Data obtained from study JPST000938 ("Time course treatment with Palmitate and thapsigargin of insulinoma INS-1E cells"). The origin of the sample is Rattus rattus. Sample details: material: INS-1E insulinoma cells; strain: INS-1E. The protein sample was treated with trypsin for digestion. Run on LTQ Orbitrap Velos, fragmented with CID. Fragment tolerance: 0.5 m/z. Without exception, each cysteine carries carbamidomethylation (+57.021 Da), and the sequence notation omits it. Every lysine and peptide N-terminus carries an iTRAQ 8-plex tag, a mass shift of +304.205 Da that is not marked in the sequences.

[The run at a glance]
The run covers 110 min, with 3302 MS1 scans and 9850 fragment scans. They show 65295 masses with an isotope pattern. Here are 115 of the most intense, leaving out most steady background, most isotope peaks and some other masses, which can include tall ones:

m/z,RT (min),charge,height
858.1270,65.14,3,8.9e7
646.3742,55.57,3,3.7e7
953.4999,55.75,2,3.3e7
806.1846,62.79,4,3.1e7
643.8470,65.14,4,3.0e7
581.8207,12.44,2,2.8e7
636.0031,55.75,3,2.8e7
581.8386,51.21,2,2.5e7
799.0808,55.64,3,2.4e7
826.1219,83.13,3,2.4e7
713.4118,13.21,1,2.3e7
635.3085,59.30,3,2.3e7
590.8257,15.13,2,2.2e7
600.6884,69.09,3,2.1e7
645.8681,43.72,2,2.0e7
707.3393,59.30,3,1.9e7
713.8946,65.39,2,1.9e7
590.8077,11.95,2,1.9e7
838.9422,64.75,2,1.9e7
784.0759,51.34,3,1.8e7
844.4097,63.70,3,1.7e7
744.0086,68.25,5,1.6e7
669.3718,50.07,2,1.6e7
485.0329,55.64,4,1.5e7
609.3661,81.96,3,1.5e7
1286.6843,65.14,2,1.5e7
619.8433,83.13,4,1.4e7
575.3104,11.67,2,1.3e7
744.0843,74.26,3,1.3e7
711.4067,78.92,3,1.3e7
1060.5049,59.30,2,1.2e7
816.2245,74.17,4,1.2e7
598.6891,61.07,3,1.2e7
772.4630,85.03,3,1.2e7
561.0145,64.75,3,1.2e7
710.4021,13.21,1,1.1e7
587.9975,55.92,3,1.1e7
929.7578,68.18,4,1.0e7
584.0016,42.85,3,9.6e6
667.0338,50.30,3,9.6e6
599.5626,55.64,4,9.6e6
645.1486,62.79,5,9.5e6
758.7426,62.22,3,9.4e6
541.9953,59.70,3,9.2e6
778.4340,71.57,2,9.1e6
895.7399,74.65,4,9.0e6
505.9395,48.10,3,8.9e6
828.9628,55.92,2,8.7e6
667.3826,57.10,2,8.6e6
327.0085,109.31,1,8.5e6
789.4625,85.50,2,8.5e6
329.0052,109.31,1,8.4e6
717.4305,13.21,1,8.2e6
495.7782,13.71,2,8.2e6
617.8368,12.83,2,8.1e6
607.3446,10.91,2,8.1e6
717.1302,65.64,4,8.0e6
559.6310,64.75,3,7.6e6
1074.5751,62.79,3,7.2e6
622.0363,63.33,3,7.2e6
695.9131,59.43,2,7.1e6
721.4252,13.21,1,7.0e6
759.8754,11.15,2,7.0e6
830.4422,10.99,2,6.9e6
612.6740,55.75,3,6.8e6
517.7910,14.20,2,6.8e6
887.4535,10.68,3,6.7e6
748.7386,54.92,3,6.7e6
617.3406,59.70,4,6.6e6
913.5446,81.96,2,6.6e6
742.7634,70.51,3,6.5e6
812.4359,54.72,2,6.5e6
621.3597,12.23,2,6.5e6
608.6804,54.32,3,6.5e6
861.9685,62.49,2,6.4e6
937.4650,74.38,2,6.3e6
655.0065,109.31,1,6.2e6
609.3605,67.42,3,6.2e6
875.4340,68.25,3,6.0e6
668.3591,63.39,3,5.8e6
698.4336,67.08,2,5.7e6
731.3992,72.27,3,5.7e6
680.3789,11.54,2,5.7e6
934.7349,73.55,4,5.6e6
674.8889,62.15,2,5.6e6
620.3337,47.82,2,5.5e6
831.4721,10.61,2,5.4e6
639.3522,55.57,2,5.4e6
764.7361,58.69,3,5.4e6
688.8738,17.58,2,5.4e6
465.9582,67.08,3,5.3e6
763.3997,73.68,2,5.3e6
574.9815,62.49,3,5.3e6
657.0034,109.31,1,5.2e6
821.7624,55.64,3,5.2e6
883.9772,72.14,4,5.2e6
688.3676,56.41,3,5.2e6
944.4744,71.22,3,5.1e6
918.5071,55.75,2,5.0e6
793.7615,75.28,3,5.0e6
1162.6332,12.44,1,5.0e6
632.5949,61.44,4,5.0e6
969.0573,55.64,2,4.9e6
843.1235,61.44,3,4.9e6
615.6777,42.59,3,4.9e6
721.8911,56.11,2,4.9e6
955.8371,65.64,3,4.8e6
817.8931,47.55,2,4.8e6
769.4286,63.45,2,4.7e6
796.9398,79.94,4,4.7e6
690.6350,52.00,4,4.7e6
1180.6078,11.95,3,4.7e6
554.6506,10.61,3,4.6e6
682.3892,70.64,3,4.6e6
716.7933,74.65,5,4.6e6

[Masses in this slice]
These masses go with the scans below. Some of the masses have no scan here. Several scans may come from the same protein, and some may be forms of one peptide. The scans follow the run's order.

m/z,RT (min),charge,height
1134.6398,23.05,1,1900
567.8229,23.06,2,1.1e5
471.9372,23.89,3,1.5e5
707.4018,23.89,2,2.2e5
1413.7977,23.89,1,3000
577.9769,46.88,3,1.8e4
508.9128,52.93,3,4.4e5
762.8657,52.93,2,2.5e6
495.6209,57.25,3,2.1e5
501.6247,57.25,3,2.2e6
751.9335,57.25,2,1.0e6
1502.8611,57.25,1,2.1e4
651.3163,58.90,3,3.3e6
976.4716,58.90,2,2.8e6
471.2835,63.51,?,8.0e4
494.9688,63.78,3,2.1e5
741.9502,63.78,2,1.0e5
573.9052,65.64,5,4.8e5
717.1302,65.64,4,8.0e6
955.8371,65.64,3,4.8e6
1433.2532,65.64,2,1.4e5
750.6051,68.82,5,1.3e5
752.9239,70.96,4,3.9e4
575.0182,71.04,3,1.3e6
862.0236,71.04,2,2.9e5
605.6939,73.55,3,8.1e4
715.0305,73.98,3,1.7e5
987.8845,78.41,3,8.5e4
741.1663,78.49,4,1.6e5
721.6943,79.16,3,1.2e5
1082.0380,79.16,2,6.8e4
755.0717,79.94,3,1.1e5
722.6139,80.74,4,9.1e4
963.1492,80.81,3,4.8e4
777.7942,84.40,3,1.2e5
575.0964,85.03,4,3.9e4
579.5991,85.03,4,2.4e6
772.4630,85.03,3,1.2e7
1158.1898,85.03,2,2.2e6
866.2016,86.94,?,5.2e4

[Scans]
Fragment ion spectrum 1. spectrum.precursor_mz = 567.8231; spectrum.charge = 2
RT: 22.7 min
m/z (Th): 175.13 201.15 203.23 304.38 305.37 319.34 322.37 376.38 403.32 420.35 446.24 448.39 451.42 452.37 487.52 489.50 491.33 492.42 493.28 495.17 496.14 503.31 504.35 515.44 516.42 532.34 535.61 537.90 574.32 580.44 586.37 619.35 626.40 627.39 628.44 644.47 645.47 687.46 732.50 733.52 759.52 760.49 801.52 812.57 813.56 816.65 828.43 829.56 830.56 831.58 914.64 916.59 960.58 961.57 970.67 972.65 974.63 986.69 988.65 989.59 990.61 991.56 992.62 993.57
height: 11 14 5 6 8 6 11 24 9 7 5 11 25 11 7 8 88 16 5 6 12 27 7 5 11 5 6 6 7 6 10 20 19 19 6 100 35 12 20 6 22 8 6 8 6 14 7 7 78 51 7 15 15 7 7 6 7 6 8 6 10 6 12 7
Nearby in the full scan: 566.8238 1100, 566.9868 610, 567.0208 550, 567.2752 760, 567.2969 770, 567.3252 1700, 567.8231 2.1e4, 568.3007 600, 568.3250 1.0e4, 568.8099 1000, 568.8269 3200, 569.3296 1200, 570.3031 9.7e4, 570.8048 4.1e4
Assignments:
- 175.13: y1
- 304.38: y2
- 376.38: b1
- 403.32: y3
- 491.33: b2
- 492.42: b2 isotope
- 516.42: y4
- 619.35: b3
- 626.40: y5-H2O
- 627.39: y5-NH3
- 628.44: y5-NH3 isotope
- 644.47: y5
- 645.47: y5 isotope
- 732.50: b4
- 733.52: b4 isotope
- 759.52: y6
- 760.49: y6 isotope
- 960.58: b6
- 961.57: b6 isotope
Best candidate: ADQLVER (fairly confident)

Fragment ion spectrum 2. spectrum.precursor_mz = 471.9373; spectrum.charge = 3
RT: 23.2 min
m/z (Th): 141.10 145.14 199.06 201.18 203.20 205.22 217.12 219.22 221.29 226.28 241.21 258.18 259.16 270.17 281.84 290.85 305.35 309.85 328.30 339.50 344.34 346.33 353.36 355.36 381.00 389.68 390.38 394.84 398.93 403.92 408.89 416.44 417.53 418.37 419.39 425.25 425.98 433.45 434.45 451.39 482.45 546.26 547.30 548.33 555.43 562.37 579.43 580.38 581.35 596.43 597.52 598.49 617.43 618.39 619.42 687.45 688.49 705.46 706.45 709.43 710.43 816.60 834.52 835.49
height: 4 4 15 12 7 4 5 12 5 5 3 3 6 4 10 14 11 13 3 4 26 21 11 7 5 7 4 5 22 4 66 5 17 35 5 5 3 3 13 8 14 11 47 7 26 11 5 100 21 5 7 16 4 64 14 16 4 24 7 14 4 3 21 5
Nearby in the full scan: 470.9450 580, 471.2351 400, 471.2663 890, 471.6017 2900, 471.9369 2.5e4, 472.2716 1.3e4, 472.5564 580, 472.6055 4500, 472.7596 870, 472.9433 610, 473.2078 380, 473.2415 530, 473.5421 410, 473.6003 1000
Assignments:
- 290.85: y2²⁺
- 309.85: b3²⁺
- 344.34: b4-H2O²⁺
- 353.36: b4²⁺
- 398.93: y4²⁺
- 408.89: b5-H2O²⁺
- 418.37: b1
- 419.39: b1 isotope
- 434.45: y5²⁺
- 451.39: y1
- 482.45: b6²⁺
- 547.30: b2
- 548.33: b2 isotope
- 562.37: y2-H2O
- 580.38: y2
- 581.35: y2 isotope
- 618.39: b3
- 619.42: b3 isotope
- 687.45: b4-H2O
- 688.49: b4-H2O isotope
- 705.46: b4
- 706.45: b4 isotope
- 709.43: y3
- 710.43: y3 isotope
- 834.52: b5
- 835.49: b5 isotope
Best candidate: LEASEEK (confident)

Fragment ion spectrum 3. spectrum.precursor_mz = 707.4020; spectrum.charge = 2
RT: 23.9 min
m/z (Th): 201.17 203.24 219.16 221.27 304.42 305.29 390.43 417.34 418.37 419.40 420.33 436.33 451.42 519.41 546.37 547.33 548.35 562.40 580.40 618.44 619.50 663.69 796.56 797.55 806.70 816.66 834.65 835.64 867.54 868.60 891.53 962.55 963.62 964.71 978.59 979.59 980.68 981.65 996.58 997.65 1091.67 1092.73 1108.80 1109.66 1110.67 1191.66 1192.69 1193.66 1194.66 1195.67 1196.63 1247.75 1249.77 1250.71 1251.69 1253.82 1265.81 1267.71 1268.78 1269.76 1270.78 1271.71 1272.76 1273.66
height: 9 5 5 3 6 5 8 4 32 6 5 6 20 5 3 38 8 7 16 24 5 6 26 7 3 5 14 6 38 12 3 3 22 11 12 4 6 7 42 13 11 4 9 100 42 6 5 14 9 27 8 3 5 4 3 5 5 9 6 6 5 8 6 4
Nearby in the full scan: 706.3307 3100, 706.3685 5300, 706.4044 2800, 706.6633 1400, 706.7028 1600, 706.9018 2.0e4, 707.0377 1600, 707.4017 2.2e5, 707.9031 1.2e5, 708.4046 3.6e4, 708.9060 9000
Same neutral mass as scan 2, in a different charge state. The peaks in common include scan 2's b1, b2, b3, b5, y1 and y2.
Assignments:
- 390.43: a1
- 418.37: b1
- 419.40: b1 isotope
- 451.42: y1
- 519.41: a2
- 547.33: b2
- 548.35: b2 isotope
- 562.40: y2-H2O
- 580.40: y2
- 618.44: b3
- 619.50: b3 isotope
- 796.56: y4
- 797.55: y4 isotope
- 834.65: b5
- 835.64: b5 isotope
- 867.54: y5
- 868.60: y5 isotope
- 963.62: b6
- 964.71: b6 isotope
- 978.59: y6-H2O
- 996.58: y6
- 997.65: y6 isotope
Best candidate: LEASEEK (fairly confident)

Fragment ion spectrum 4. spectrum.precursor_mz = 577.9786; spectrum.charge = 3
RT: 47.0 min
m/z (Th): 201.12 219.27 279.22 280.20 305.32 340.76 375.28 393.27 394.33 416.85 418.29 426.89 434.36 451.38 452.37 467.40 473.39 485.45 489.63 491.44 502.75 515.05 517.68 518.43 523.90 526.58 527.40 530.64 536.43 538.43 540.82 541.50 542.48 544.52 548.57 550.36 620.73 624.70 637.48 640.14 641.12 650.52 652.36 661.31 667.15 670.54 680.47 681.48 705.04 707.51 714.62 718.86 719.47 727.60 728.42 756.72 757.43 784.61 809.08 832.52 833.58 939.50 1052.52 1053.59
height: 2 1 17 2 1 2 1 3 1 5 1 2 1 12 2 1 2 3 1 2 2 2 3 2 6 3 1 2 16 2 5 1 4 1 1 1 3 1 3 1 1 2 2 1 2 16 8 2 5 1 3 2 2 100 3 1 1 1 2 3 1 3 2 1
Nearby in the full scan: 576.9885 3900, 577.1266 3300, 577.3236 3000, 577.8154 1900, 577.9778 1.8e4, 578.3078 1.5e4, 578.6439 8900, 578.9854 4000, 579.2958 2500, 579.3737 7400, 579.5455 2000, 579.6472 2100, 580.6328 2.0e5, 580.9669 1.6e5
Assignments: no ion series assigned
Best candidate: no confident match

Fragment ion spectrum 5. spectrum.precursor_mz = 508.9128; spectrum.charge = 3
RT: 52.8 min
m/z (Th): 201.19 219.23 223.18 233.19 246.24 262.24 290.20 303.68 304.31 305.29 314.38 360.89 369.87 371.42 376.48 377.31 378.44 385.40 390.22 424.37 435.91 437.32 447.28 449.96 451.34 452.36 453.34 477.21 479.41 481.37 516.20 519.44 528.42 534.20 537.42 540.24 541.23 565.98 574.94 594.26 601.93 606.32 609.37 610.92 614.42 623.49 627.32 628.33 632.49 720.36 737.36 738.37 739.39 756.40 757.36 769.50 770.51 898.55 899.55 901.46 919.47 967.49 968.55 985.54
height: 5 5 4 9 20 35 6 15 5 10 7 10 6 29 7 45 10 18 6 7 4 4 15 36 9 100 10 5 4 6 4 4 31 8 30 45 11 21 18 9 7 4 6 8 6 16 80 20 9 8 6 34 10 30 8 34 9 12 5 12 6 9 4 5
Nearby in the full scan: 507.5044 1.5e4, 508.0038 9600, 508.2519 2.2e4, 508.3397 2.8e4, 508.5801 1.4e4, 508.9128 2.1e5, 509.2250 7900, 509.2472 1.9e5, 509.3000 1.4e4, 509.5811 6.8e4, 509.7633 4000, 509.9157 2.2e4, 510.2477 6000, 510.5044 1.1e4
Assignments:
- 262.24: y2
- 305.29: y5-H2O²⁺
- 314.38: y5²⁺
- 369.87: y6-H2O²⁺
- 377.31: y3
- 378.44: y3 isotope
- 385.40: b4²⁺
- 424.37: a1
- 449.96: b5²⁺
- 451.34: y7-H2O²⁺
- 452.36: b1
- 453.34: b1 isotope
- 481.37: a2
- 528.42: y9-H2O²⁺
- 537.42: y9²⁺
- 540.24: y4
- 541.23: y4 isotope
- 565.98: b7-H2O²⁺
- 574.94: b7²⁺
- 606.32: b3
- 609.37: y5-H2O
- 623.49: b8-H2O²⁺
- 627.32: y5
- 628.33: y5 isotope
- 632.49: b8²⁺
- 756.40: y6
- 757.36: y6 isotope
- 769.50: b4
- 770.51: b4 isotope
- 898.55: b5
- 899.55: b5 isotope
- 901.46: y7-H2O
- 919.47: y7
- 985.54: b6
Best candidate: FGPYESYDSR (confident)

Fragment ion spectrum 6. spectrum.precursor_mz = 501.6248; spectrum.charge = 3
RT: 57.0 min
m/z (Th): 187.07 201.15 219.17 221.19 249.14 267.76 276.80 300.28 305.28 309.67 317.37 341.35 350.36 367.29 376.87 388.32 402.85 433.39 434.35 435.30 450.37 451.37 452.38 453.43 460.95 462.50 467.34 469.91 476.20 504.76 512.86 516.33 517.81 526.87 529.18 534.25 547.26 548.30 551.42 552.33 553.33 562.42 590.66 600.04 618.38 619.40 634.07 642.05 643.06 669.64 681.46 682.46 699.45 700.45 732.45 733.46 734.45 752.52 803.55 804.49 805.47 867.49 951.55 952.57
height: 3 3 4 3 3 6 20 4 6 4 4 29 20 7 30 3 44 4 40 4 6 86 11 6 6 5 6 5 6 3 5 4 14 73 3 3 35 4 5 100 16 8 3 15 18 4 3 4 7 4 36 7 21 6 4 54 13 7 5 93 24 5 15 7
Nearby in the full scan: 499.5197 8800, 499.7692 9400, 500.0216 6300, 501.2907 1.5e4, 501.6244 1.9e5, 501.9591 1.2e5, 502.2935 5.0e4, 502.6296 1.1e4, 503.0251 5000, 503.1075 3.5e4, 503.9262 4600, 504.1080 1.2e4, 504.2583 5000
Assignments:
- 276.80: y2²⁺
- 350.36: y3²⁺
- 367.29: b4²⁺
- 376.87: y4-H2O²⁺
- 402.85: b5²⁺
- 433.39: y1-H2O
- 451.37: y1
- 452.38: y1 isotope
- 517.81: b7-H2O²⁺
- 526.87: b7²⁺
- 547.26: b2
- 548.30: b2 isotope
- 552.33: y2
- 553.33: y2 isotope
- 618.38: b3
- 619.40: b3 isotope
- 681.46: y3-H2O
- 699.45: y3
- 700.45: y3 isotope
- 733.46: b4
- 734.45: b4 isotope
- 752.52: y4-H2O
- 804.49: b5
- 805.47: b5 isotope
- 867.49: y5-H2O
- 951.55: b6
- 952.57: b6 isotope
Best candidate: EIADAFTK (confident)

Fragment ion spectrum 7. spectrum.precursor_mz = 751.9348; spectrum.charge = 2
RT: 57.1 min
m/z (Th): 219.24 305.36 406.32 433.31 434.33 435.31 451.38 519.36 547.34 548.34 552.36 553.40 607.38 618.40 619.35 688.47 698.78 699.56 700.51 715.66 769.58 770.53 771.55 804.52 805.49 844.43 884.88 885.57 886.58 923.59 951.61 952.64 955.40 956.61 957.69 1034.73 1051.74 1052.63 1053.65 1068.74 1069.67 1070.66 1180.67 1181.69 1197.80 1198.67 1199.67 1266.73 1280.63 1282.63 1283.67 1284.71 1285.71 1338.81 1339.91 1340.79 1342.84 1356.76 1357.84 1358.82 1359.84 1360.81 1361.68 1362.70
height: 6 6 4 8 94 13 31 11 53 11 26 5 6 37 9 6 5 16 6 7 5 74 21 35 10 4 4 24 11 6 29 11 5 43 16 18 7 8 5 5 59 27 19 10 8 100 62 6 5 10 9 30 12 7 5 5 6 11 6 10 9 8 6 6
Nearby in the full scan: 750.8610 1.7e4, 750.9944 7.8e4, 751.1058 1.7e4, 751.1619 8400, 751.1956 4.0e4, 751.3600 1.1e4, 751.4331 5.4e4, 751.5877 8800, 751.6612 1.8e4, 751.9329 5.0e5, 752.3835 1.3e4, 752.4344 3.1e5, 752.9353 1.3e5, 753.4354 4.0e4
Same neutral mass as scan 6, at another charge and at about the same time. The peaks in common include that scan's b2, b3, b5, b6, y1, y2 and y3.
Assignments:
- 406.32: a1
- 433.31: y1-H2O
- 434.33: b1
- 435.31: b1 isotope
- 451.38: y1
- 519.36: a2
- 547.34: b2
- 548.34: b2 isotope
- 552.36: y2
- 553.40: y2 isotope
- 618.40: b3
- 619.35: b3 isotope
- 699.56: y3
- 700.51: y3 isotope
- 770.53: y4
- 771.55: y4 isotope
- 804.52: b5
- 805.49: b5 isotope
- 885.57: y5
- 886.58: y5 isotope
- 923.59: a6
- 951.61: b6
- 952.64: b6 isotope
- 956.61: y6
- 957.69: y6 isotope
- 1034.73: b7-H2O
- 1051.74: y7-H2O
- 1069.67: y7
- 1070.66: y7 isotope
Best candidate: EIADAFTK (confident)

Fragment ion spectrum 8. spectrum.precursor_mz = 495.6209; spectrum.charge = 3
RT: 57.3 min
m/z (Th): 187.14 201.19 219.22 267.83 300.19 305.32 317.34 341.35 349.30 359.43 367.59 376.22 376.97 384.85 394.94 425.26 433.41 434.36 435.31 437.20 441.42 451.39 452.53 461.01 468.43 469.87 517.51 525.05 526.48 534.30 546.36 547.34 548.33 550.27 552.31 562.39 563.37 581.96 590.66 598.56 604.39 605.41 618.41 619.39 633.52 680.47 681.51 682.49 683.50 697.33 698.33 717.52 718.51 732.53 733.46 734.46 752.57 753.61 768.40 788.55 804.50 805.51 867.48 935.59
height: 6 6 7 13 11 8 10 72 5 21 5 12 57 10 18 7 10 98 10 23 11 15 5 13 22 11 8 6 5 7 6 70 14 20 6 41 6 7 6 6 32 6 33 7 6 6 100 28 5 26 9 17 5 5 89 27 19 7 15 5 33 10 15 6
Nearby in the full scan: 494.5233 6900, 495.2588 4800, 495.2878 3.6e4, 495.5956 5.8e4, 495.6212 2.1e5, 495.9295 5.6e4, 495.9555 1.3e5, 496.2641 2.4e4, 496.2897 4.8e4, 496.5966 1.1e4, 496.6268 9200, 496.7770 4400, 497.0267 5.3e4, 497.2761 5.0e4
Relative to scan 6, the neutral mass is about 18.01 Da lighter. Shared peaks include that scan's b2, b3, b4, b5 and y1. Moved by the same mass, divided by the ion's charge: that scan's y2 to 534.30, y2²⁺ to 267.83, y3 to 681.51, y3²⁺ to 341.35.
Assignments:
- 267.83: y2²⁺
- 341.35: y3²⁺
- 376.97: y4²⁺
- 425.26: y5-H2O²⁺
- 433.41: y1-H2O
- 434.36: y5²⁺ or b1
- 451.39: y1
- 452.53: y1 isotope
- 461.01: y6-H2O²⁺
- 469.87: y6²⁺
- 526.48: y7²⁺
- 534.30: y2
- 547.34: b2
- 548.33: b2 isotope
- 618.41: b3
- 619.39: b3 isotope
- 681.51: y3
- 682.49: y3 isotope
- 733.46: b4
- 734.46: b4 isotope
- 752.57: y4
- 753.61: y4 isotope
- 804.50: b5
- 805.51: b5 isotope
- 867.48: y5
Best candidate: EIADAFT[Dehydrated]K (fairly confident)

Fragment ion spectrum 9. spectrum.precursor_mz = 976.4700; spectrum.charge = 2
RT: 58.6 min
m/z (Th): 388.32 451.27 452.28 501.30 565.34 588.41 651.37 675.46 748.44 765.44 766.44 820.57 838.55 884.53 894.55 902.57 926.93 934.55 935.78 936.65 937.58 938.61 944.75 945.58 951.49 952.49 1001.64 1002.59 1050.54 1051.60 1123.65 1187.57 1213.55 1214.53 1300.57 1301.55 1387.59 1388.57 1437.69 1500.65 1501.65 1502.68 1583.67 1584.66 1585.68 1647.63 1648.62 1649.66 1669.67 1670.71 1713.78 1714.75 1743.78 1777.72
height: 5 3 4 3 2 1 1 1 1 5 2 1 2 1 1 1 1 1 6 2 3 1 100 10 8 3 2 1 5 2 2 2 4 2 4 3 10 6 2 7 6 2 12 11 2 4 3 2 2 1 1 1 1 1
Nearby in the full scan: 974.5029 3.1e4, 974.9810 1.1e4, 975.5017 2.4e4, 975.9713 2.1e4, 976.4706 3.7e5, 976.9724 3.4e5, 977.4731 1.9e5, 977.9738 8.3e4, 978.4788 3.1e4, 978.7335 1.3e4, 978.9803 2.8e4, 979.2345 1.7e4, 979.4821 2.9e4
Assignments:
- 451.27: y3
- 452.28: b1
- 765.44: y6
- 766.44: y6 isotope
- 951.49: y8
- 952.49: y8 isotope
- 1001.64: b6
- 1002.59: b6 isotope
- 1050.54: y9
- 1051.60: y9 isotope
- 1187.57: b8
- 1213.55: y10
- 1214.53: y10 isotope
- 1300.57: y11
- 1387.59: y12
- 1388.57: y12 isotope
- 1500.65: y13
Best candidate: M[Oxidation]ISSYVGENAEFER (confident)

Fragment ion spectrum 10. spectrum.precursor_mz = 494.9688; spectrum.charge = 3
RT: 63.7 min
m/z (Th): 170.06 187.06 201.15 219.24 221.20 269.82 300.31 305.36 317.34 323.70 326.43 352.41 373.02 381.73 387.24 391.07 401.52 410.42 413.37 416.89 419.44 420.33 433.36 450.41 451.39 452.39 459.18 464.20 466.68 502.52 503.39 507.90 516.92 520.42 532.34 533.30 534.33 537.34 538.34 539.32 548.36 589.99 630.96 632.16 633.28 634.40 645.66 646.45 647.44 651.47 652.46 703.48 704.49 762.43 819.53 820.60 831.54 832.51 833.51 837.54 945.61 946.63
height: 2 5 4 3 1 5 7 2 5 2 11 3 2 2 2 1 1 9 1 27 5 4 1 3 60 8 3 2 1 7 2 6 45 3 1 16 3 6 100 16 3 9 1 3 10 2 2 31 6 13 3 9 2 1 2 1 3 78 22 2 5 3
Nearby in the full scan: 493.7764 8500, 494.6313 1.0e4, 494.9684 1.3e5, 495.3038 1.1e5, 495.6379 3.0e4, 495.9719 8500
Assignments:
- 269.82: y2²⁺
- 326.43: y3²⁺
- 352.41: b4²⁺
- 410.42: y5-H2O²⁺
- 416.89: b5²⁺
- 419.44: y5²⁺
- 451.39: y1
- 452.39: y1 isotope
- 507.90: b7-H2O²⁺
- 516.92: b7²⁺
- 520.42: y2-H2O
- 533.30: b2
- 534.33: b2 isotope
- 538.34: y2
- 539.32: y2 isotope
- 646.45: b3
- 647.44: b3 isotope
- 651.47: y3
- 652.46: y3 isotope
- 703.48: b4
- 704.49: b4 isotope
- 819.53: y5-H2O
- 820.60: y5-H2O isotope
- 832.51: b5
- 833.51: b5 isotope
- 837.54: y5
- 945.61: b6
- 946.63: b6 isotope
Best candidate: DLLGELSK (confident)

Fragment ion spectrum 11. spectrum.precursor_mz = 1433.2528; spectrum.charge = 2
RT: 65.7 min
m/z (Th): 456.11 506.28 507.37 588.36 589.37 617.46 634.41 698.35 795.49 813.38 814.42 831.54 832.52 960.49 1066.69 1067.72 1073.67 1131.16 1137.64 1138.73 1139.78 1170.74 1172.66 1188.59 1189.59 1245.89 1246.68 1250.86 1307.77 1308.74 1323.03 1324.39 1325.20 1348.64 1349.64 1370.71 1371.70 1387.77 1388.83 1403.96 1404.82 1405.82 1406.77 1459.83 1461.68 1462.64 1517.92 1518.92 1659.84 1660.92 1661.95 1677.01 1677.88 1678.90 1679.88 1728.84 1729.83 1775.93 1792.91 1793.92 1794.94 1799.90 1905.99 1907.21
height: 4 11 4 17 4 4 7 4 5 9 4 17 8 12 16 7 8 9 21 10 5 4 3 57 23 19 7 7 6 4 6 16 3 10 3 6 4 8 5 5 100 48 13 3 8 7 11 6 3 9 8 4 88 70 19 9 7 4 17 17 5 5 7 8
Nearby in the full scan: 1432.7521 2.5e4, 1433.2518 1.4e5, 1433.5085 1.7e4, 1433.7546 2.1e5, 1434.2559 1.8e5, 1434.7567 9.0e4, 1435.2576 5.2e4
Assignments:
- 506.28: y4
- 507.37: y4 isotope
- 588.36: b3
- 589.37: b3 isotope
- 634.41: y5
- 698.35: b4-H2O
- 813.38: b5-H2O
- 831.54: b5
- 832.52: b5 isotope
- 960.49: b6
- 1066.69: y6
- 1067.72: y6 isotope
- 1073.67: b7
- 1137.64: y7
- 1138.73: y7 isotope
- 1188.59: b8
- 1189.59: b8 isotope
- 1245.89: y19²⁺
- 1250.86: y8
- 1307.77: y9
- 1308.74: y9 isotope
- 1348.64: b9
- 1349.64: b9 isotope
- 1387.77: y10-NH3
- 1388.83: y10-NH3 isotope
- 1404.82: y10
- 1405.82: y10 isotope
- 1461.68: b10
- 1462.64: b10 isotope
- 1517.92: y11
- 1518.92: y11 isotope
- 1659.84: y12-H2O
- 1660.92: y12-NH3
- 1661.95: y12-NH3 isotope
- 1677.88: y12
- 1678.90: y12 isotope
- 1728.84: b13
- 1729.83: b13 isotope
- 1775.93: y13-NH3
- 1792.91: y13
- 1793.92: y13 isotope
- 1799.90: b14
- 1905.99: y14
Best candidate: APDQDEIDCLPGLAKQPSFR (confident)

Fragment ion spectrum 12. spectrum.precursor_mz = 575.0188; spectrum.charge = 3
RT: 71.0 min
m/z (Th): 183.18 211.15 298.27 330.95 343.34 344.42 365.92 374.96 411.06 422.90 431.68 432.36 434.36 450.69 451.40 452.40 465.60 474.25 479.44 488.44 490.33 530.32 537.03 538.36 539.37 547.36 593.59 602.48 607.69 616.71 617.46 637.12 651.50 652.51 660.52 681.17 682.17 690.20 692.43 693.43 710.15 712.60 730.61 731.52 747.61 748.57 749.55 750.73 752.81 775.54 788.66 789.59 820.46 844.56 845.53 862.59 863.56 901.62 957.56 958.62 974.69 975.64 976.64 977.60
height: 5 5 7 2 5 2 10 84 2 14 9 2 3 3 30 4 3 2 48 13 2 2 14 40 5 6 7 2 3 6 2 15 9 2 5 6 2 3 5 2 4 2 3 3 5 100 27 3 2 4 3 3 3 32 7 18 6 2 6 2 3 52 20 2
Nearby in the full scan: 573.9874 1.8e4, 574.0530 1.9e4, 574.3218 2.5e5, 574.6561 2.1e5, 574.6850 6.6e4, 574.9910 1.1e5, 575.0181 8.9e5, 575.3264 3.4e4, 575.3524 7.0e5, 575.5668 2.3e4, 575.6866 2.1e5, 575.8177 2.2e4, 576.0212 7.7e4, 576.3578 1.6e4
Assignments:
- 374.96: y4²⁺
- 422.90: b5-H2O²⁺ or y5-NH3²⁺
- 431.68: y5²⁺ or b5²⁺
- 451.40: y1
- 452.40: y1 isotope
- 479.44: b6-H2O²⁺
- 488.44: b6²⁺
- 537.03: b7²⁺
- 538.36: y2
- 539.37: y2 isotope
- 547.36: b2
- 637.12: b9²⁺
- 651.50: y3
- 652.51: y3 isotope
- 660.52: b3
- 730.61: y4-H2O
- 748.57: y4
- 749.55: y4 isotope
- 775.54: b4
- 844.56: b5-H2O or y5-NH3
- 862.59: b5
- 863.56: b5 isotope
- 975.64: b6
- 976.64: b6 isotope
Best candidate: ELLDSLPLSK (confident)

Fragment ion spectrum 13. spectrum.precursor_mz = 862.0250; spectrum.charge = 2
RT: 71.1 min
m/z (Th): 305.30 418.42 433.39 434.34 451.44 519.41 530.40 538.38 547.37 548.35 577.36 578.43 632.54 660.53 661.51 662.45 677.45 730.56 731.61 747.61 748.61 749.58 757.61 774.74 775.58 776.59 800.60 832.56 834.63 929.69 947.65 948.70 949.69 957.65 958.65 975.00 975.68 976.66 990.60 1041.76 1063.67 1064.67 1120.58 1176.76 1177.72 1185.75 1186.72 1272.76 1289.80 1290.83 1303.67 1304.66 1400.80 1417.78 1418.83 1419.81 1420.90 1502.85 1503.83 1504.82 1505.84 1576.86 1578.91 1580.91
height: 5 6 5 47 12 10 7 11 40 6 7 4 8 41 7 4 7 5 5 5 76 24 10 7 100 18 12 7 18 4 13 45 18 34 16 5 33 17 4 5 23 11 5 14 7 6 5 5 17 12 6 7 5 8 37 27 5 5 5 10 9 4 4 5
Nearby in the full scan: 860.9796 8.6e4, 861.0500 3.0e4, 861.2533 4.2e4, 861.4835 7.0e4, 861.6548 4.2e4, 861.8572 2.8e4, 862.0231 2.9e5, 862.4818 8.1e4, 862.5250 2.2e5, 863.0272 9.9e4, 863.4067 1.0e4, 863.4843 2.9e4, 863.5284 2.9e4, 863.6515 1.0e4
The same neutral mass as scan 12, in a different charge state and at about the same time. Recurring here: that scan's b2, b3, b4, b6, y1, y2 and y4.
Assignments:
- 433.39: y1-H2O
- 434.34: b1
- 451.44: y1
- 519.41: a2
- 530.40: b2-NH3
- 538.38: y2
- 547.37: b2
- 548.35: b2 isotope
- 632.54: a3
- 660.53: b3
- 661.51: b3 isotope
- 730.56: y4-H2O
- 747.61: a4
- 748.61: y4
- 749.58: y4 isotope
- 757.61: b4-H2O
- 775.58: b4
- 776.59: b4 isotope
- 834.63: a5
- 947.65: a6
- 948.70: y6
- 949.69: y6 isotope
- 957.65: b6-H2O
- 958.65: b6-H2O isotope
- 975.68: b6
- 976.66: b6 isotope
- 1063.67: y7
- 1064.67: y7 isotope
- 1176.76: y8
- 1177.72: y8 isotope
- 1185.75: b8
- 1186.72: b8 isotope
- 1272.76: b9
- 1289.80: y9
- 1290.83: y9 isotope
Best candidate: ELLDSLPLSK (confident)

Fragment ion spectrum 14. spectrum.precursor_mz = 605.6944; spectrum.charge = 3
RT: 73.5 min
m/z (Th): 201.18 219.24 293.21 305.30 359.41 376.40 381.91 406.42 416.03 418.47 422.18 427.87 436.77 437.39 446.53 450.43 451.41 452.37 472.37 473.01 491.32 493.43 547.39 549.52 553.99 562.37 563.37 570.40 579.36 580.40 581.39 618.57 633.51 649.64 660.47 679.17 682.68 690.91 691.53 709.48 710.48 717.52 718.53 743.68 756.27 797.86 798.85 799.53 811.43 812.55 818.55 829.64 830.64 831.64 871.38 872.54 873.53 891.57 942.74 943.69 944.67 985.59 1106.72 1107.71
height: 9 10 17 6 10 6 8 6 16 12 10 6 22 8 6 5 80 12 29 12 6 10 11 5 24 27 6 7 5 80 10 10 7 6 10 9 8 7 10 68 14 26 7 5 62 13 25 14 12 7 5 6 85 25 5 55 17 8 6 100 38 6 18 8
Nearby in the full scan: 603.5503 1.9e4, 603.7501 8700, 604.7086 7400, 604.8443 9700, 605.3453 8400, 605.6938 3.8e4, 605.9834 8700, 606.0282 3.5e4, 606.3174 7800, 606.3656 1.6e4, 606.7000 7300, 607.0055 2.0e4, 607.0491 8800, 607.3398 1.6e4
Assignments:
- 359.41: b4²⁺
- 416.03: b5²⁺
- 418.47: b1
- 436.77: y4²⁺
- 451.41: y1
- 452.37: y1 isotope
- 472.37: b6²⁺
- 493.43: y5²⁺
- 547.39: b2
- 553.99: b7²⁺
- 562.37: y2-H2O
- 580.40: y2
- 581.39: y2 isotope
- 618.57: b8²⁺
- 660.47: b3
- 709.48: y3
- 710.48: y3 isotope
- 717.52: b4
- 718.53: b4 isotope
- 830.64: b5
- 831.64: b5 isotope
- 872.54: y4
- 873.53: y4 isotope
- 943.69: b6
- 944.67: b6 isotope
- 985.59: y5
- 1106.72: b7
- 1107.71: b7 isotope
Best candidate: IELGLLYEEK (confident)

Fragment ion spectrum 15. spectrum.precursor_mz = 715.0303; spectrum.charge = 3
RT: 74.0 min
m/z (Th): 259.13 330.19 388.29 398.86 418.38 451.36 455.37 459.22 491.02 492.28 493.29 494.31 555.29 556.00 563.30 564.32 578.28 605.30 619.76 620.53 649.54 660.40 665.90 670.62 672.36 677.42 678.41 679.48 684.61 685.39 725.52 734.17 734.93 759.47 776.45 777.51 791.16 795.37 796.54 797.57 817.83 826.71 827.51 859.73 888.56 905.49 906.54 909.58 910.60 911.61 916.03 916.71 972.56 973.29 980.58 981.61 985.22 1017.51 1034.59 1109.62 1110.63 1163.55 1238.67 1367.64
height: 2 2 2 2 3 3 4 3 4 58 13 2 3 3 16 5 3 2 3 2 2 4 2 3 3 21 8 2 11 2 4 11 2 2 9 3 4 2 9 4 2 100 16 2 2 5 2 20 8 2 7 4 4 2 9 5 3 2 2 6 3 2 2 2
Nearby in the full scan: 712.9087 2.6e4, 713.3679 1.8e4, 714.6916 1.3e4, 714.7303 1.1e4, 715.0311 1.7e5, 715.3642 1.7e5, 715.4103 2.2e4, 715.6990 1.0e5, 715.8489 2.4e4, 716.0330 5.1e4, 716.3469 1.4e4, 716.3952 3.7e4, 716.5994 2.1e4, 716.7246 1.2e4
Assignments:
- 418.38: b1
- 492.28: y4
- 493.29: y4 isotope
- 563.30: y5
- 564.32: y5 isotope
- 578.28: b2
- 660.40: y6-NH3
- 677.42: y6
- 678.41: y6 isotope
- 684.61: b9²⁺
- 725.52: b3
- 734.17: b10²⁺
- 759.47: y7-NH3
- 776.45: y7
- 777.51: y7 isotope
- 791.16: b11²⁺
- 796.54: b4
- 797.57: b4 isotope
- 826.71: b12²⁺
- 905.49: y8
- 906.54: y8 isotope
- 909.58: b5
- 910.60: b5 isotope
- 980.58: b6
- 981.61: b6 isotope
- 985.22: b15²⁺
- 1034.59: y9
- 1109.62: b7
- 1110.63: b7 isotope
- 1163.55: y10
- 1238.67: b8
Best candidate: LCFAIAEEEVNAPGYR (confident)

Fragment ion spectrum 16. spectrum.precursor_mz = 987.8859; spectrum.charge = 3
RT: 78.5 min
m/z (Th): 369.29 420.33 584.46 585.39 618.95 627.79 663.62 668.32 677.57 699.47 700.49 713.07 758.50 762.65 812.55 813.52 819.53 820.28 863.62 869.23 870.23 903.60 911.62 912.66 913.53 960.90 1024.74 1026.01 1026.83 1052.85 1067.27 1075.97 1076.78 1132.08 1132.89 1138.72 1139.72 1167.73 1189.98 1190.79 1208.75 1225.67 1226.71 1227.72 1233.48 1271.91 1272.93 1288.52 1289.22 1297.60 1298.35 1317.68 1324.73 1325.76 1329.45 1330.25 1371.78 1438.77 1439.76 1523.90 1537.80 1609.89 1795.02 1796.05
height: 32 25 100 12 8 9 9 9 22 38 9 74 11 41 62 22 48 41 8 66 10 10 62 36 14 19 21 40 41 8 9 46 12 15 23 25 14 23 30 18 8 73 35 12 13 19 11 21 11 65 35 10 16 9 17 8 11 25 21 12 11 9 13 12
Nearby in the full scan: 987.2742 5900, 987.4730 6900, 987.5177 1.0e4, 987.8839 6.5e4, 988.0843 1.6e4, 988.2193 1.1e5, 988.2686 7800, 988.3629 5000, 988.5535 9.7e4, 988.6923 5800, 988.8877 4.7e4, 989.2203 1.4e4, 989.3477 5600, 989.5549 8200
Assignments:
- 369.29: y3
- 420.33: b1
- 584.46: y5
- 585.39: y5 isotope
- 677.57: b7²⁺
- 699.47: y6
- 700.49: y6 isotope
- 713.07: b8²⁺
- 762.65: b9²⁺
- 812.55: y7
- 813.52: y7 isotope
- 819.53: b10²⁺ or y20³⁺
- 869.23: b11²⁺
- 903.60: b12-H2O²⁺
- 911.62: y8
- 1024.74: y9 or a4
- 1026.01: b14²⁺
- 1052.85: b4
- 1075.97: b15²⁺
- 1132.08: b16²⁺
- 1138.72: y10
- 1139.72: y10 isotope
- 1167.73: b5
- 1189.98: b17²⁺
- 1208.75: y11-NH3
- 1225.67: y11
- 1226.71: y11 isotope
- 1233.48: b18²⁺
- 1271.91: y21²⁺
- 1288.52: b19-H2O²⁺
- 1297.60: b19²⁺
- 1324.73: y12
- 1325.76: y12 isotope
- 1438.77: y13
- 1439.76: y13 isotope
- 1523.90: b9
- 1537.80: y14
- 1795.02: y17
- 1796.05: y17 isotope
Best candidate: DSKIDSVAVNVSNLVLDSQPPR (confident)

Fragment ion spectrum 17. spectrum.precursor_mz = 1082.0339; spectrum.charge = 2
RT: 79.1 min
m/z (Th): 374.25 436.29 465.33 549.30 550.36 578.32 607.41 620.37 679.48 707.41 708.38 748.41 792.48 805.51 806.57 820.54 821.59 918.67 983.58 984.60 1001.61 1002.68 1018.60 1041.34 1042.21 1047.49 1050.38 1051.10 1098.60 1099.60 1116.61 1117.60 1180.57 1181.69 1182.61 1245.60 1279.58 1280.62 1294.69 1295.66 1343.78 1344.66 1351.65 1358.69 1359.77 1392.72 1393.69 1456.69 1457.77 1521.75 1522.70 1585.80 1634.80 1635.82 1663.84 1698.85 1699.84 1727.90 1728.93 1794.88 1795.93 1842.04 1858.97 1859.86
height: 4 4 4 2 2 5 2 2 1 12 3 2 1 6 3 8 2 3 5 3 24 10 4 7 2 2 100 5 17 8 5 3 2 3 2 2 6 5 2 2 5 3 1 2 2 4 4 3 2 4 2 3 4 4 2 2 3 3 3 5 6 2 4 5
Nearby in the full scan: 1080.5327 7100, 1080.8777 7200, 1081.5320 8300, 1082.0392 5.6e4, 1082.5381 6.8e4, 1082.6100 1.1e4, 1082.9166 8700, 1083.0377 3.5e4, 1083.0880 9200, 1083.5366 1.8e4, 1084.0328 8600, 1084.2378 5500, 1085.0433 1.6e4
Assignments:
- 436.29: y4
- 465.33: b1
- 549.30: y5
- 550.36: a2
- 578.32: b2
- 620.37: y6
- 679.48: a3
- 707.41: b3
- 708.38: b3 isotope
- 748.41: y7
- 792.48: a4
- 805.51: y8
- 806.57: y8 isotope
- 820.54: b4
- 821.59: b4 isotope
- 918.67: y9
- 983.58: b5
- 984.60: b5 isotope
- 1098.60: b6
- 1099.60: b6 isotope
- 1180.57: y11
- 1245.60: b7
- 1343.78: y12
- 1344.66: y12 isotope
- 1358.69: b8
- 1359.77: b8 isotope
- 1456.69: y13
- 1457.77: y13 isotope
- 1585.80: y14
- 1699.84: a12
- 1727.90: b12
- 1728.93: b12 isotope
Best candidate: CLEIYDM[Oxidation]IGQAISSSR (confident)

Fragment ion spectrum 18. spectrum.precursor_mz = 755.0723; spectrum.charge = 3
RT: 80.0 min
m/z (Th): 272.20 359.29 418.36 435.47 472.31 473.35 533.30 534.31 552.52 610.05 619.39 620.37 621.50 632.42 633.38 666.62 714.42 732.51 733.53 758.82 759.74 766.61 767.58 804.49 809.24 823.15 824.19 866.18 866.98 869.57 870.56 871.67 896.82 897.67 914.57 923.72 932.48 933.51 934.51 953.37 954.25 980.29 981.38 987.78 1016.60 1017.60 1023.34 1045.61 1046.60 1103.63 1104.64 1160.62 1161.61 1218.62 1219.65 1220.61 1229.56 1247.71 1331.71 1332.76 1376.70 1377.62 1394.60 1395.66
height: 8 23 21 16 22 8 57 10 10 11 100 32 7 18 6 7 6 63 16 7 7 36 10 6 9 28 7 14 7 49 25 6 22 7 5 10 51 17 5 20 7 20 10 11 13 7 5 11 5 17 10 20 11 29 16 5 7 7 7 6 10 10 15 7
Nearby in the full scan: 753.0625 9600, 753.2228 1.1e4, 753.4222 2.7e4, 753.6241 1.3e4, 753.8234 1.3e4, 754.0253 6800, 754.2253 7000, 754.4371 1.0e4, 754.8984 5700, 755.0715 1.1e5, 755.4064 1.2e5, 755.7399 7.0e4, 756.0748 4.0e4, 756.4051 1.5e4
Assignments:
- 272.20: y2
- 359.29: y3
- 418.36: b1
- 435.47: y7²⁺
- 472.31: y4
- 473.35: y4 isotope
- 533.30: b2
- 534.31: b2 isotope
- 552.52: y9²⁺
- 610.05: y10²⁺
- 619.39: y5
- 620.37: y5 isotope
- 632.42: b3
- 633.38: b3 isotope
- 666.62: y11²⁺
- 714.42: y6-H2O
- 732.51: y6
- 733.53: y6 isotope
- 758.82: y13²⁺
- 766.61: b11²⁺
- 804.49: b5
- 823.15: b12²⁺
- 866.18: y15²⁺
- 869.57: y7
- 870.56: y7 isotope
- 896.82: b13²⁺
- 923.72: y16²⁺
- 932.48: b6
- 933.51: b6 isotope
- 953.37: b14²⁺
- 987.78: b15-H2O²⁺
- 1016.60: y8
- 1045.61: b7
- 1046.60: b7 isotope
- 1103.63: y9
- 1104.64: y9 isotope
- 1160.62: b8
- 1161.61: b8 isotope
- 1218.62: y10
- 1219.65: y10 isotope
- 1229.56: b9-H2O
- 1247.71: b9
- 1331.71: y11
- 1332.76: y11 isotope
- 1376.70: b10-H2O
- 1394.60: b10
- 1395.66: b10 isotope
Best candidate: LDVDGQIDSFHLFLSPR (confident)

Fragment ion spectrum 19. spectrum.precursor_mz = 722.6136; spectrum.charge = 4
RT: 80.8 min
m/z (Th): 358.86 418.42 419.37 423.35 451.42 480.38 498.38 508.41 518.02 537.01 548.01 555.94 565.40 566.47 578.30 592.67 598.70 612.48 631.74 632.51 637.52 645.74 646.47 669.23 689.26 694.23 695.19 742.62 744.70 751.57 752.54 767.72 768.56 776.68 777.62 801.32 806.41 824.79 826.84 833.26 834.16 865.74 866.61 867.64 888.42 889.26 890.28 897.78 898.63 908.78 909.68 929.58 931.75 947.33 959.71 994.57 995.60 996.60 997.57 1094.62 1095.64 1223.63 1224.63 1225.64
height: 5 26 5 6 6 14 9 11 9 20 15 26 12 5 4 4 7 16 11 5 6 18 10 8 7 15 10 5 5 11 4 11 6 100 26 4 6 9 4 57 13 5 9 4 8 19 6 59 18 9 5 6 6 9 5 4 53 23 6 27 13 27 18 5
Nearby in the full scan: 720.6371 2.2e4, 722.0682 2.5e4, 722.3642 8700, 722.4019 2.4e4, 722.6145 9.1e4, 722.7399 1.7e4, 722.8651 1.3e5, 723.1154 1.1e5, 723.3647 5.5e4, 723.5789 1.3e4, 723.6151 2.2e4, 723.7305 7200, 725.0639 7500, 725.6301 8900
Assignments:
- 358.86: y4²⁺
- 418.42: b1
- 419.37: b1 isotope
- 423.35: y5²⁺
- 451.42: y1
- 480.38: y6²⁺
- 498.38: b6²⁺
- 508.41: y2
- 518.02: y10³⁺
- 537.01: y7²⁺
- 548.01: b7²⁺
- 555.94: y11³⁺
- 565.40: b2
- 566.47: b2 isotope
- 612.48: b8²⁺
- 631.74: y13³⁺
- 742.62: b10²⁺
- 751.57: b4
- 752.54: b4 isotope
- 776.68: y10²⁺
- 833.26: y11²⁺
- 866.61: b5
- 867.64: b5 isotope
- 897.78: y12²⁺
- 908.78: b12²⁺
- 947.33: y13²⁺
- 959.71: y6
- 995.60: b6
- 996.60: b6 isotope
- 1094.62: b7
- 1095.64: b7 isotope
- 1223.63: b8
- 1224.63: b8 isotope
Best candidate: IFGEDEVELM[Oxidation]NW[Dioxidation]LNEAHGK (fairly confident)

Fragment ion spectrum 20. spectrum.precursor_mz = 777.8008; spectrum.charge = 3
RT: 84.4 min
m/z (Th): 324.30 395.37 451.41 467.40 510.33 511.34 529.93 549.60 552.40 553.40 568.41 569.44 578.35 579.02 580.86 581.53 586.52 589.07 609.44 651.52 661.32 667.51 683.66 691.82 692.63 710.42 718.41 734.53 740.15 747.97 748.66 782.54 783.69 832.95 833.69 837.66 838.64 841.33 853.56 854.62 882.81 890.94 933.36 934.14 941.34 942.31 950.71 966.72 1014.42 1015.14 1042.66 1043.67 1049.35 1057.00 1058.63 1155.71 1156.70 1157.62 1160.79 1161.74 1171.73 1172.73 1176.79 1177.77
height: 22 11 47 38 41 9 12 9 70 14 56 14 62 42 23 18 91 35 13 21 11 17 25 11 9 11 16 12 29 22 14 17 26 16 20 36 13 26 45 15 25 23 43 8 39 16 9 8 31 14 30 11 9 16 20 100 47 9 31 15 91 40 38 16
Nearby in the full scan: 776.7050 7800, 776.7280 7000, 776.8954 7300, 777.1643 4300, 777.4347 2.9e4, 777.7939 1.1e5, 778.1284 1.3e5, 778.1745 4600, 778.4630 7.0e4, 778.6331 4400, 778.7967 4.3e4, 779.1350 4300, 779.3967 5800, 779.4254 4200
Assignments:
- 451.41: y1
- 529.93: b8²⁺
- 552.40: y2
- 553.40: y2 isotope
- 580.86: y8²⁺
- 586.52: b9²⁺
- 651.52: y3
- 718.41: b5
- 747.97: b12²⁺
- 783.69: b13²⁺
- 837.66: y5
- 838.64: y5 isotope
- 841.33: b14²⁺
- 941.34: b16²⁺
- 950.71: y6
- 1058.63: b8
- 1160.79: y8
- 1161.74: y8 isotope
- 1171.73: b9
- 1172.73: b9 isotope
Best candidate: EGGLGP[Oxidation]LNIPLLADVTK (doubtful) / EGGLGPLNIP[Oxidation]LLADVTK (doubtful)
The fragments leave the site open.

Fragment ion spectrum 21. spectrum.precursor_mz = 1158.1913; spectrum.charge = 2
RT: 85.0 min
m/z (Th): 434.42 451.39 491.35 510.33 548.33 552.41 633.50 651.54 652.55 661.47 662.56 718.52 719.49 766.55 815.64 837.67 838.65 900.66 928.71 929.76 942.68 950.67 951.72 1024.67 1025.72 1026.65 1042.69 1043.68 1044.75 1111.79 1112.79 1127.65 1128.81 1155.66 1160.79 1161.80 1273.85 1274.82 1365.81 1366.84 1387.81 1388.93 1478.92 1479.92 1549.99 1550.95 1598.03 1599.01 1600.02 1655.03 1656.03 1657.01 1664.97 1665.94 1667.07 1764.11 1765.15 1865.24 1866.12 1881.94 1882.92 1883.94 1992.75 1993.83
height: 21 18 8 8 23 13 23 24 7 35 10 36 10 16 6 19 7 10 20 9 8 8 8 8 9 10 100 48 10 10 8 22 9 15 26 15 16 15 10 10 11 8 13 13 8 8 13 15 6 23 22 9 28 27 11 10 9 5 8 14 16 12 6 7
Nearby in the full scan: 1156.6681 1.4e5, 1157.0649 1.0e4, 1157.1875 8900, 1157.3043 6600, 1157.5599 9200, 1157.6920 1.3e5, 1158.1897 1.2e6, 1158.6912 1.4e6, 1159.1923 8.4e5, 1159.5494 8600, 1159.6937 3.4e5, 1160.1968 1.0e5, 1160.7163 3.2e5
Assignments:
- 434.42: b1
- 451.39: y1
- 491.35: b2
- 548.33: b3
- 552.41: y2
- 633.50: a4 or y3-H2O
- 651.54: y3
- 652.55: y3 isotope
- 661.47: b4
- 662.56: b4 isotope
- 718.52: b5
- 719.49: b5 isotope
- 766.55: y4
- 815.64: b6
- 837.67: y5
- 838.65: y5 isotope
- 900.66: a7
- 928.71: b7
- 929.76: b7 isotope
- 950.67: y6
- 1024.67: b8-H2O
- 1025.72: b8-NH3
- 1042.69: b8
- 1043.68: b8 isotope
- 1155.66: b9
- 1160.79: y8
- 1161.80: y8 isotope
- 1273.85: y9
- 1274.82: y9 isotope
- 1365.81: b11
- 1366.84: b11 isotope
- 1387.81: y10
- 1388.93: y10 isotope
- 1478.92: b12
- 1479.92: b12 isotope
- 1549.99: b13
- 1550.95: b13 isotope
- 1598.03: y12
- 1599.01: y12 isotope
- 1655.03: y13
- 1656.03: y13 isotope
- 1664.97: b14
- 1665.94: b14 isotope
- 1764.11: b15
- 1765.15: b15 isotope
Best candidate: EGGLGPLNIPLLADVTK (confident)

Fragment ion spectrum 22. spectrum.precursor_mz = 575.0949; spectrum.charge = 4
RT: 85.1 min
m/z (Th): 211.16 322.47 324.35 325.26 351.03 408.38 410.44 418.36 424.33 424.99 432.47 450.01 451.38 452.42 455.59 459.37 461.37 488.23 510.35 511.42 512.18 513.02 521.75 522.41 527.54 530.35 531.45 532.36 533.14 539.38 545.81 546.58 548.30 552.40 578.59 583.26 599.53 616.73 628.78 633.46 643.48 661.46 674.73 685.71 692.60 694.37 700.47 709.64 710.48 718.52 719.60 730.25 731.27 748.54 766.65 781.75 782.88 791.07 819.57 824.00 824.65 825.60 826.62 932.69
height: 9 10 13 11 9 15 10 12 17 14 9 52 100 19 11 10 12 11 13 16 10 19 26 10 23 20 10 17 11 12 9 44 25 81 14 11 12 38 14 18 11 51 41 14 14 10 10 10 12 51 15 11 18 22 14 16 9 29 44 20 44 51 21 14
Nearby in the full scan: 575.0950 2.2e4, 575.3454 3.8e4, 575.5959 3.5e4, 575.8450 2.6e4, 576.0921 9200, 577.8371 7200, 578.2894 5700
Assignments: no ion series assigned
Best candidate: not identified

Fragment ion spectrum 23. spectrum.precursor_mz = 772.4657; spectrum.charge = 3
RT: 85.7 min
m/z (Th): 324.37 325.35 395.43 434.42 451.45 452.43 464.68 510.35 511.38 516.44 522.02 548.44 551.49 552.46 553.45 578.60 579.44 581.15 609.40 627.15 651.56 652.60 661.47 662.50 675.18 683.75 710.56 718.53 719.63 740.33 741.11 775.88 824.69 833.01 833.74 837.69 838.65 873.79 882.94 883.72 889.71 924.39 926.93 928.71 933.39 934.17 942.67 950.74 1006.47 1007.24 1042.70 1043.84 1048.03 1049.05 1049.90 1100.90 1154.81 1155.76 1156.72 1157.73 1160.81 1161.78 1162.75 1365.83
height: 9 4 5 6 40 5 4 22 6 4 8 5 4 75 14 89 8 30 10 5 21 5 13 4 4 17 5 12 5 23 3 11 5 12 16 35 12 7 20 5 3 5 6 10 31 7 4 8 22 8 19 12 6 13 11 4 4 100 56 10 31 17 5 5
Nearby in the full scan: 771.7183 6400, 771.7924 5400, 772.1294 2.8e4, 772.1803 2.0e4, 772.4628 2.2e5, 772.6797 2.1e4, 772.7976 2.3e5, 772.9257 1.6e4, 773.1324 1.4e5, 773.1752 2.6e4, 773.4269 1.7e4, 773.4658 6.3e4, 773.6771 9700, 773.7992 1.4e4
The same neutral mass as scan 21, in a different charge state. Recurring here: that scan's b9, b11, y1, y2, y3, y5, y6 and y8.
Assignments:
- 451.45: y1
- 452.43: y1 isotope
- 522.02: b8²⁺
- 548.44: b3
- 552.46: y2
- 553.45: y2 isotope
- 578.60: b9²⁺
- 581.15: y8²⁺
- 627.15: b10²⁺
- 651.56: y3
- 652.60: y3 isotope
- 661.47: b4
- 662.50: b4 isotope
- 683.75: b11²⁺
- 718.53: b5
- 719.63: b5 isotope
- 740.33: b12²⁺
- 775.88: b13²⁺
- 833.01: b14²⁺
- 837.69: y5
- 838.65: y5 isotope
- 873.79: b15-H2O²⁺
- 882.94: b15²⁺
- 928.71: b7
- 933.39: b16²⁺
- 950.74: y6
- 1042.70: b8
- 1043.84: b8 isotope
- 1155.76: b9
- 1156.72: b9 isotope
- 1160.81: y8
- 1161.78: y8 isotope
- 1365.83: b11
Best candidate: EGGLGPLNIPLLADVTK (confident)

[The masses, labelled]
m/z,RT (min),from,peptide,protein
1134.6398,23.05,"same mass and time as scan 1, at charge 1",ADQLVER,Dst
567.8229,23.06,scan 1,ADQLVER,Dst
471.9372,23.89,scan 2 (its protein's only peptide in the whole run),LEASEEK,Hars1 (rests on one peptide)
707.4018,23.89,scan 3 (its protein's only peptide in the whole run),LEASEEK,Hars1 (rests on one peptide)
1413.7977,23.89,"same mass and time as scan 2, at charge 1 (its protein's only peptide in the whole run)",LEASEEK,Hars1 (rests on one peptide)
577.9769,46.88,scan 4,unknown,-
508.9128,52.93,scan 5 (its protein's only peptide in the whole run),FGPYESYDSR,Zfp326 (rests on one peptide)
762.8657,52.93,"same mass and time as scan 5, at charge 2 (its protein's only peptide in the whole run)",FGPYESYDSR,Zfp326 (rests on one peptide)
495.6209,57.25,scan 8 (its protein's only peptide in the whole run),EIADAFT[Dehydrated]K,Aldh9a1 (rests on one peptide)
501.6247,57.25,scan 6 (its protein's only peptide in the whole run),EIADAFTK,Aldh9a1 (rests on one peptide)
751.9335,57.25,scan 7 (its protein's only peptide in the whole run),EIADAFTK,Aldh9a1 (rests on one peptide)
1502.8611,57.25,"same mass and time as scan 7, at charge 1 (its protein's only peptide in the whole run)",EIADAFTK,Aldh9a1 (rests on one peptide)
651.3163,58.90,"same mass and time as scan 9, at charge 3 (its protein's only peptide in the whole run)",M[Oxidation]ISSYVGENAEFER,Oxct1 (rests on one peptide)
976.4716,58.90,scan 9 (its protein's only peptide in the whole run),M[Oxidation]ISSYVGENAEFER,Oxct1 (rests on one peptide)
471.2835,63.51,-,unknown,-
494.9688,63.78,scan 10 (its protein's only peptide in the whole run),DLLGELSK,Emsy (rests on one peptide)
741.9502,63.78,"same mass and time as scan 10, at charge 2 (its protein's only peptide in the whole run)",DLLGELSK,Emsy (rests on one peptide)
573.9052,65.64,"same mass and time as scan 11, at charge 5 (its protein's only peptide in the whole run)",APDQDEIDCLPGLAKQPSFR,Ctsa (rests on one peptide)
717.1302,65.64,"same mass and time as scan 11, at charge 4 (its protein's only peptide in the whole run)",APDQDEIDCLPGLAKQPSFR,Ctsa (rests on one peptide)
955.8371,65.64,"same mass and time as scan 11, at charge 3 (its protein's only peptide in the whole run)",APDQDEIDCLPGLAKQPSFR,Ctsa (rests on one peptide)
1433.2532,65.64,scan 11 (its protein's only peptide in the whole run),APDQDEIDCLPGLAKQPSFR,Ctsa (rests on one peptide)
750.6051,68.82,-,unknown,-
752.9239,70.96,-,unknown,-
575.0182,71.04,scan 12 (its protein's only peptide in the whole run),ELLDSLPLSK,Cdc16 (rests on one peptide)
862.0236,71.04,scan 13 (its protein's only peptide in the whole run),ELLDSLPLSK,Cdc16 (rests on one peptide)
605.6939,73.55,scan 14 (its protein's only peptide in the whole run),IELGLLYEEK,Sbf1 (rests on one peptide)
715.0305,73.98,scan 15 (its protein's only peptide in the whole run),LCFAIAEEEVNAPGYR,Carmil1 (rests on one peptide)
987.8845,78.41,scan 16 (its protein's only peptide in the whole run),DSKIDSVAVNVSNLVLDSQPPR,Otud6b (rests on one peptide)
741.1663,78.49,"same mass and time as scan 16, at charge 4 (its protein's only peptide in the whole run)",DSKIDSVAVNVSNLVLDSQPPR,Otud6b (rests on one peptide)
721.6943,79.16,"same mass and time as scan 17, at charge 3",CLEIYDM[Oxidation]IGQAISSSR,Ubr4
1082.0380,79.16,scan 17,CLEIYDM[Oxidation]IGQAISSSR,Ubr4
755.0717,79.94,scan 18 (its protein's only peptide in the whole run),LDVDGQIDSFHLFLSPR,Atg2b (rests on one peptide)
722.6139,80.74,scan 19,IFGEDEVELM[Oxidation]NW[Dioxidation]LNEAHGK,Dst
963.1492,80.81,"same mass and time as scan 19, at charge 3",IFGEDEVELM[Oxidation]NW[Dioxidation]LNEAHGK,Dst
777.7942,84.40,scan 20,EGGLGP[Oxidation]LNIPLLADVTK (only a guess),"Prdx2, if the peptide is right"
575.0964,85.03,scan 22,unknown,-
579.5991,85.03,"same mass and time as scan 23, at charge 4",EGGLGPLNIPLLADVTK,Prdx2
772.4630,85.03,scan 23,EGGLGPLNIPLLADVTK,Prdx2
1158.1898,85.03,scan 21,EGGLGPLNIPLLADVTK,Prdx2
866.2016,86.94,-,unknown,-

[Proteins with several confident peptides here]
- Scans 1 and 19: 2 peptides of Dystonin (Dst, A0A8I5ZQD4, Rattus norvegicus). These scans cover residues 1441-1447 and 5707-5725 of its 7701 residues.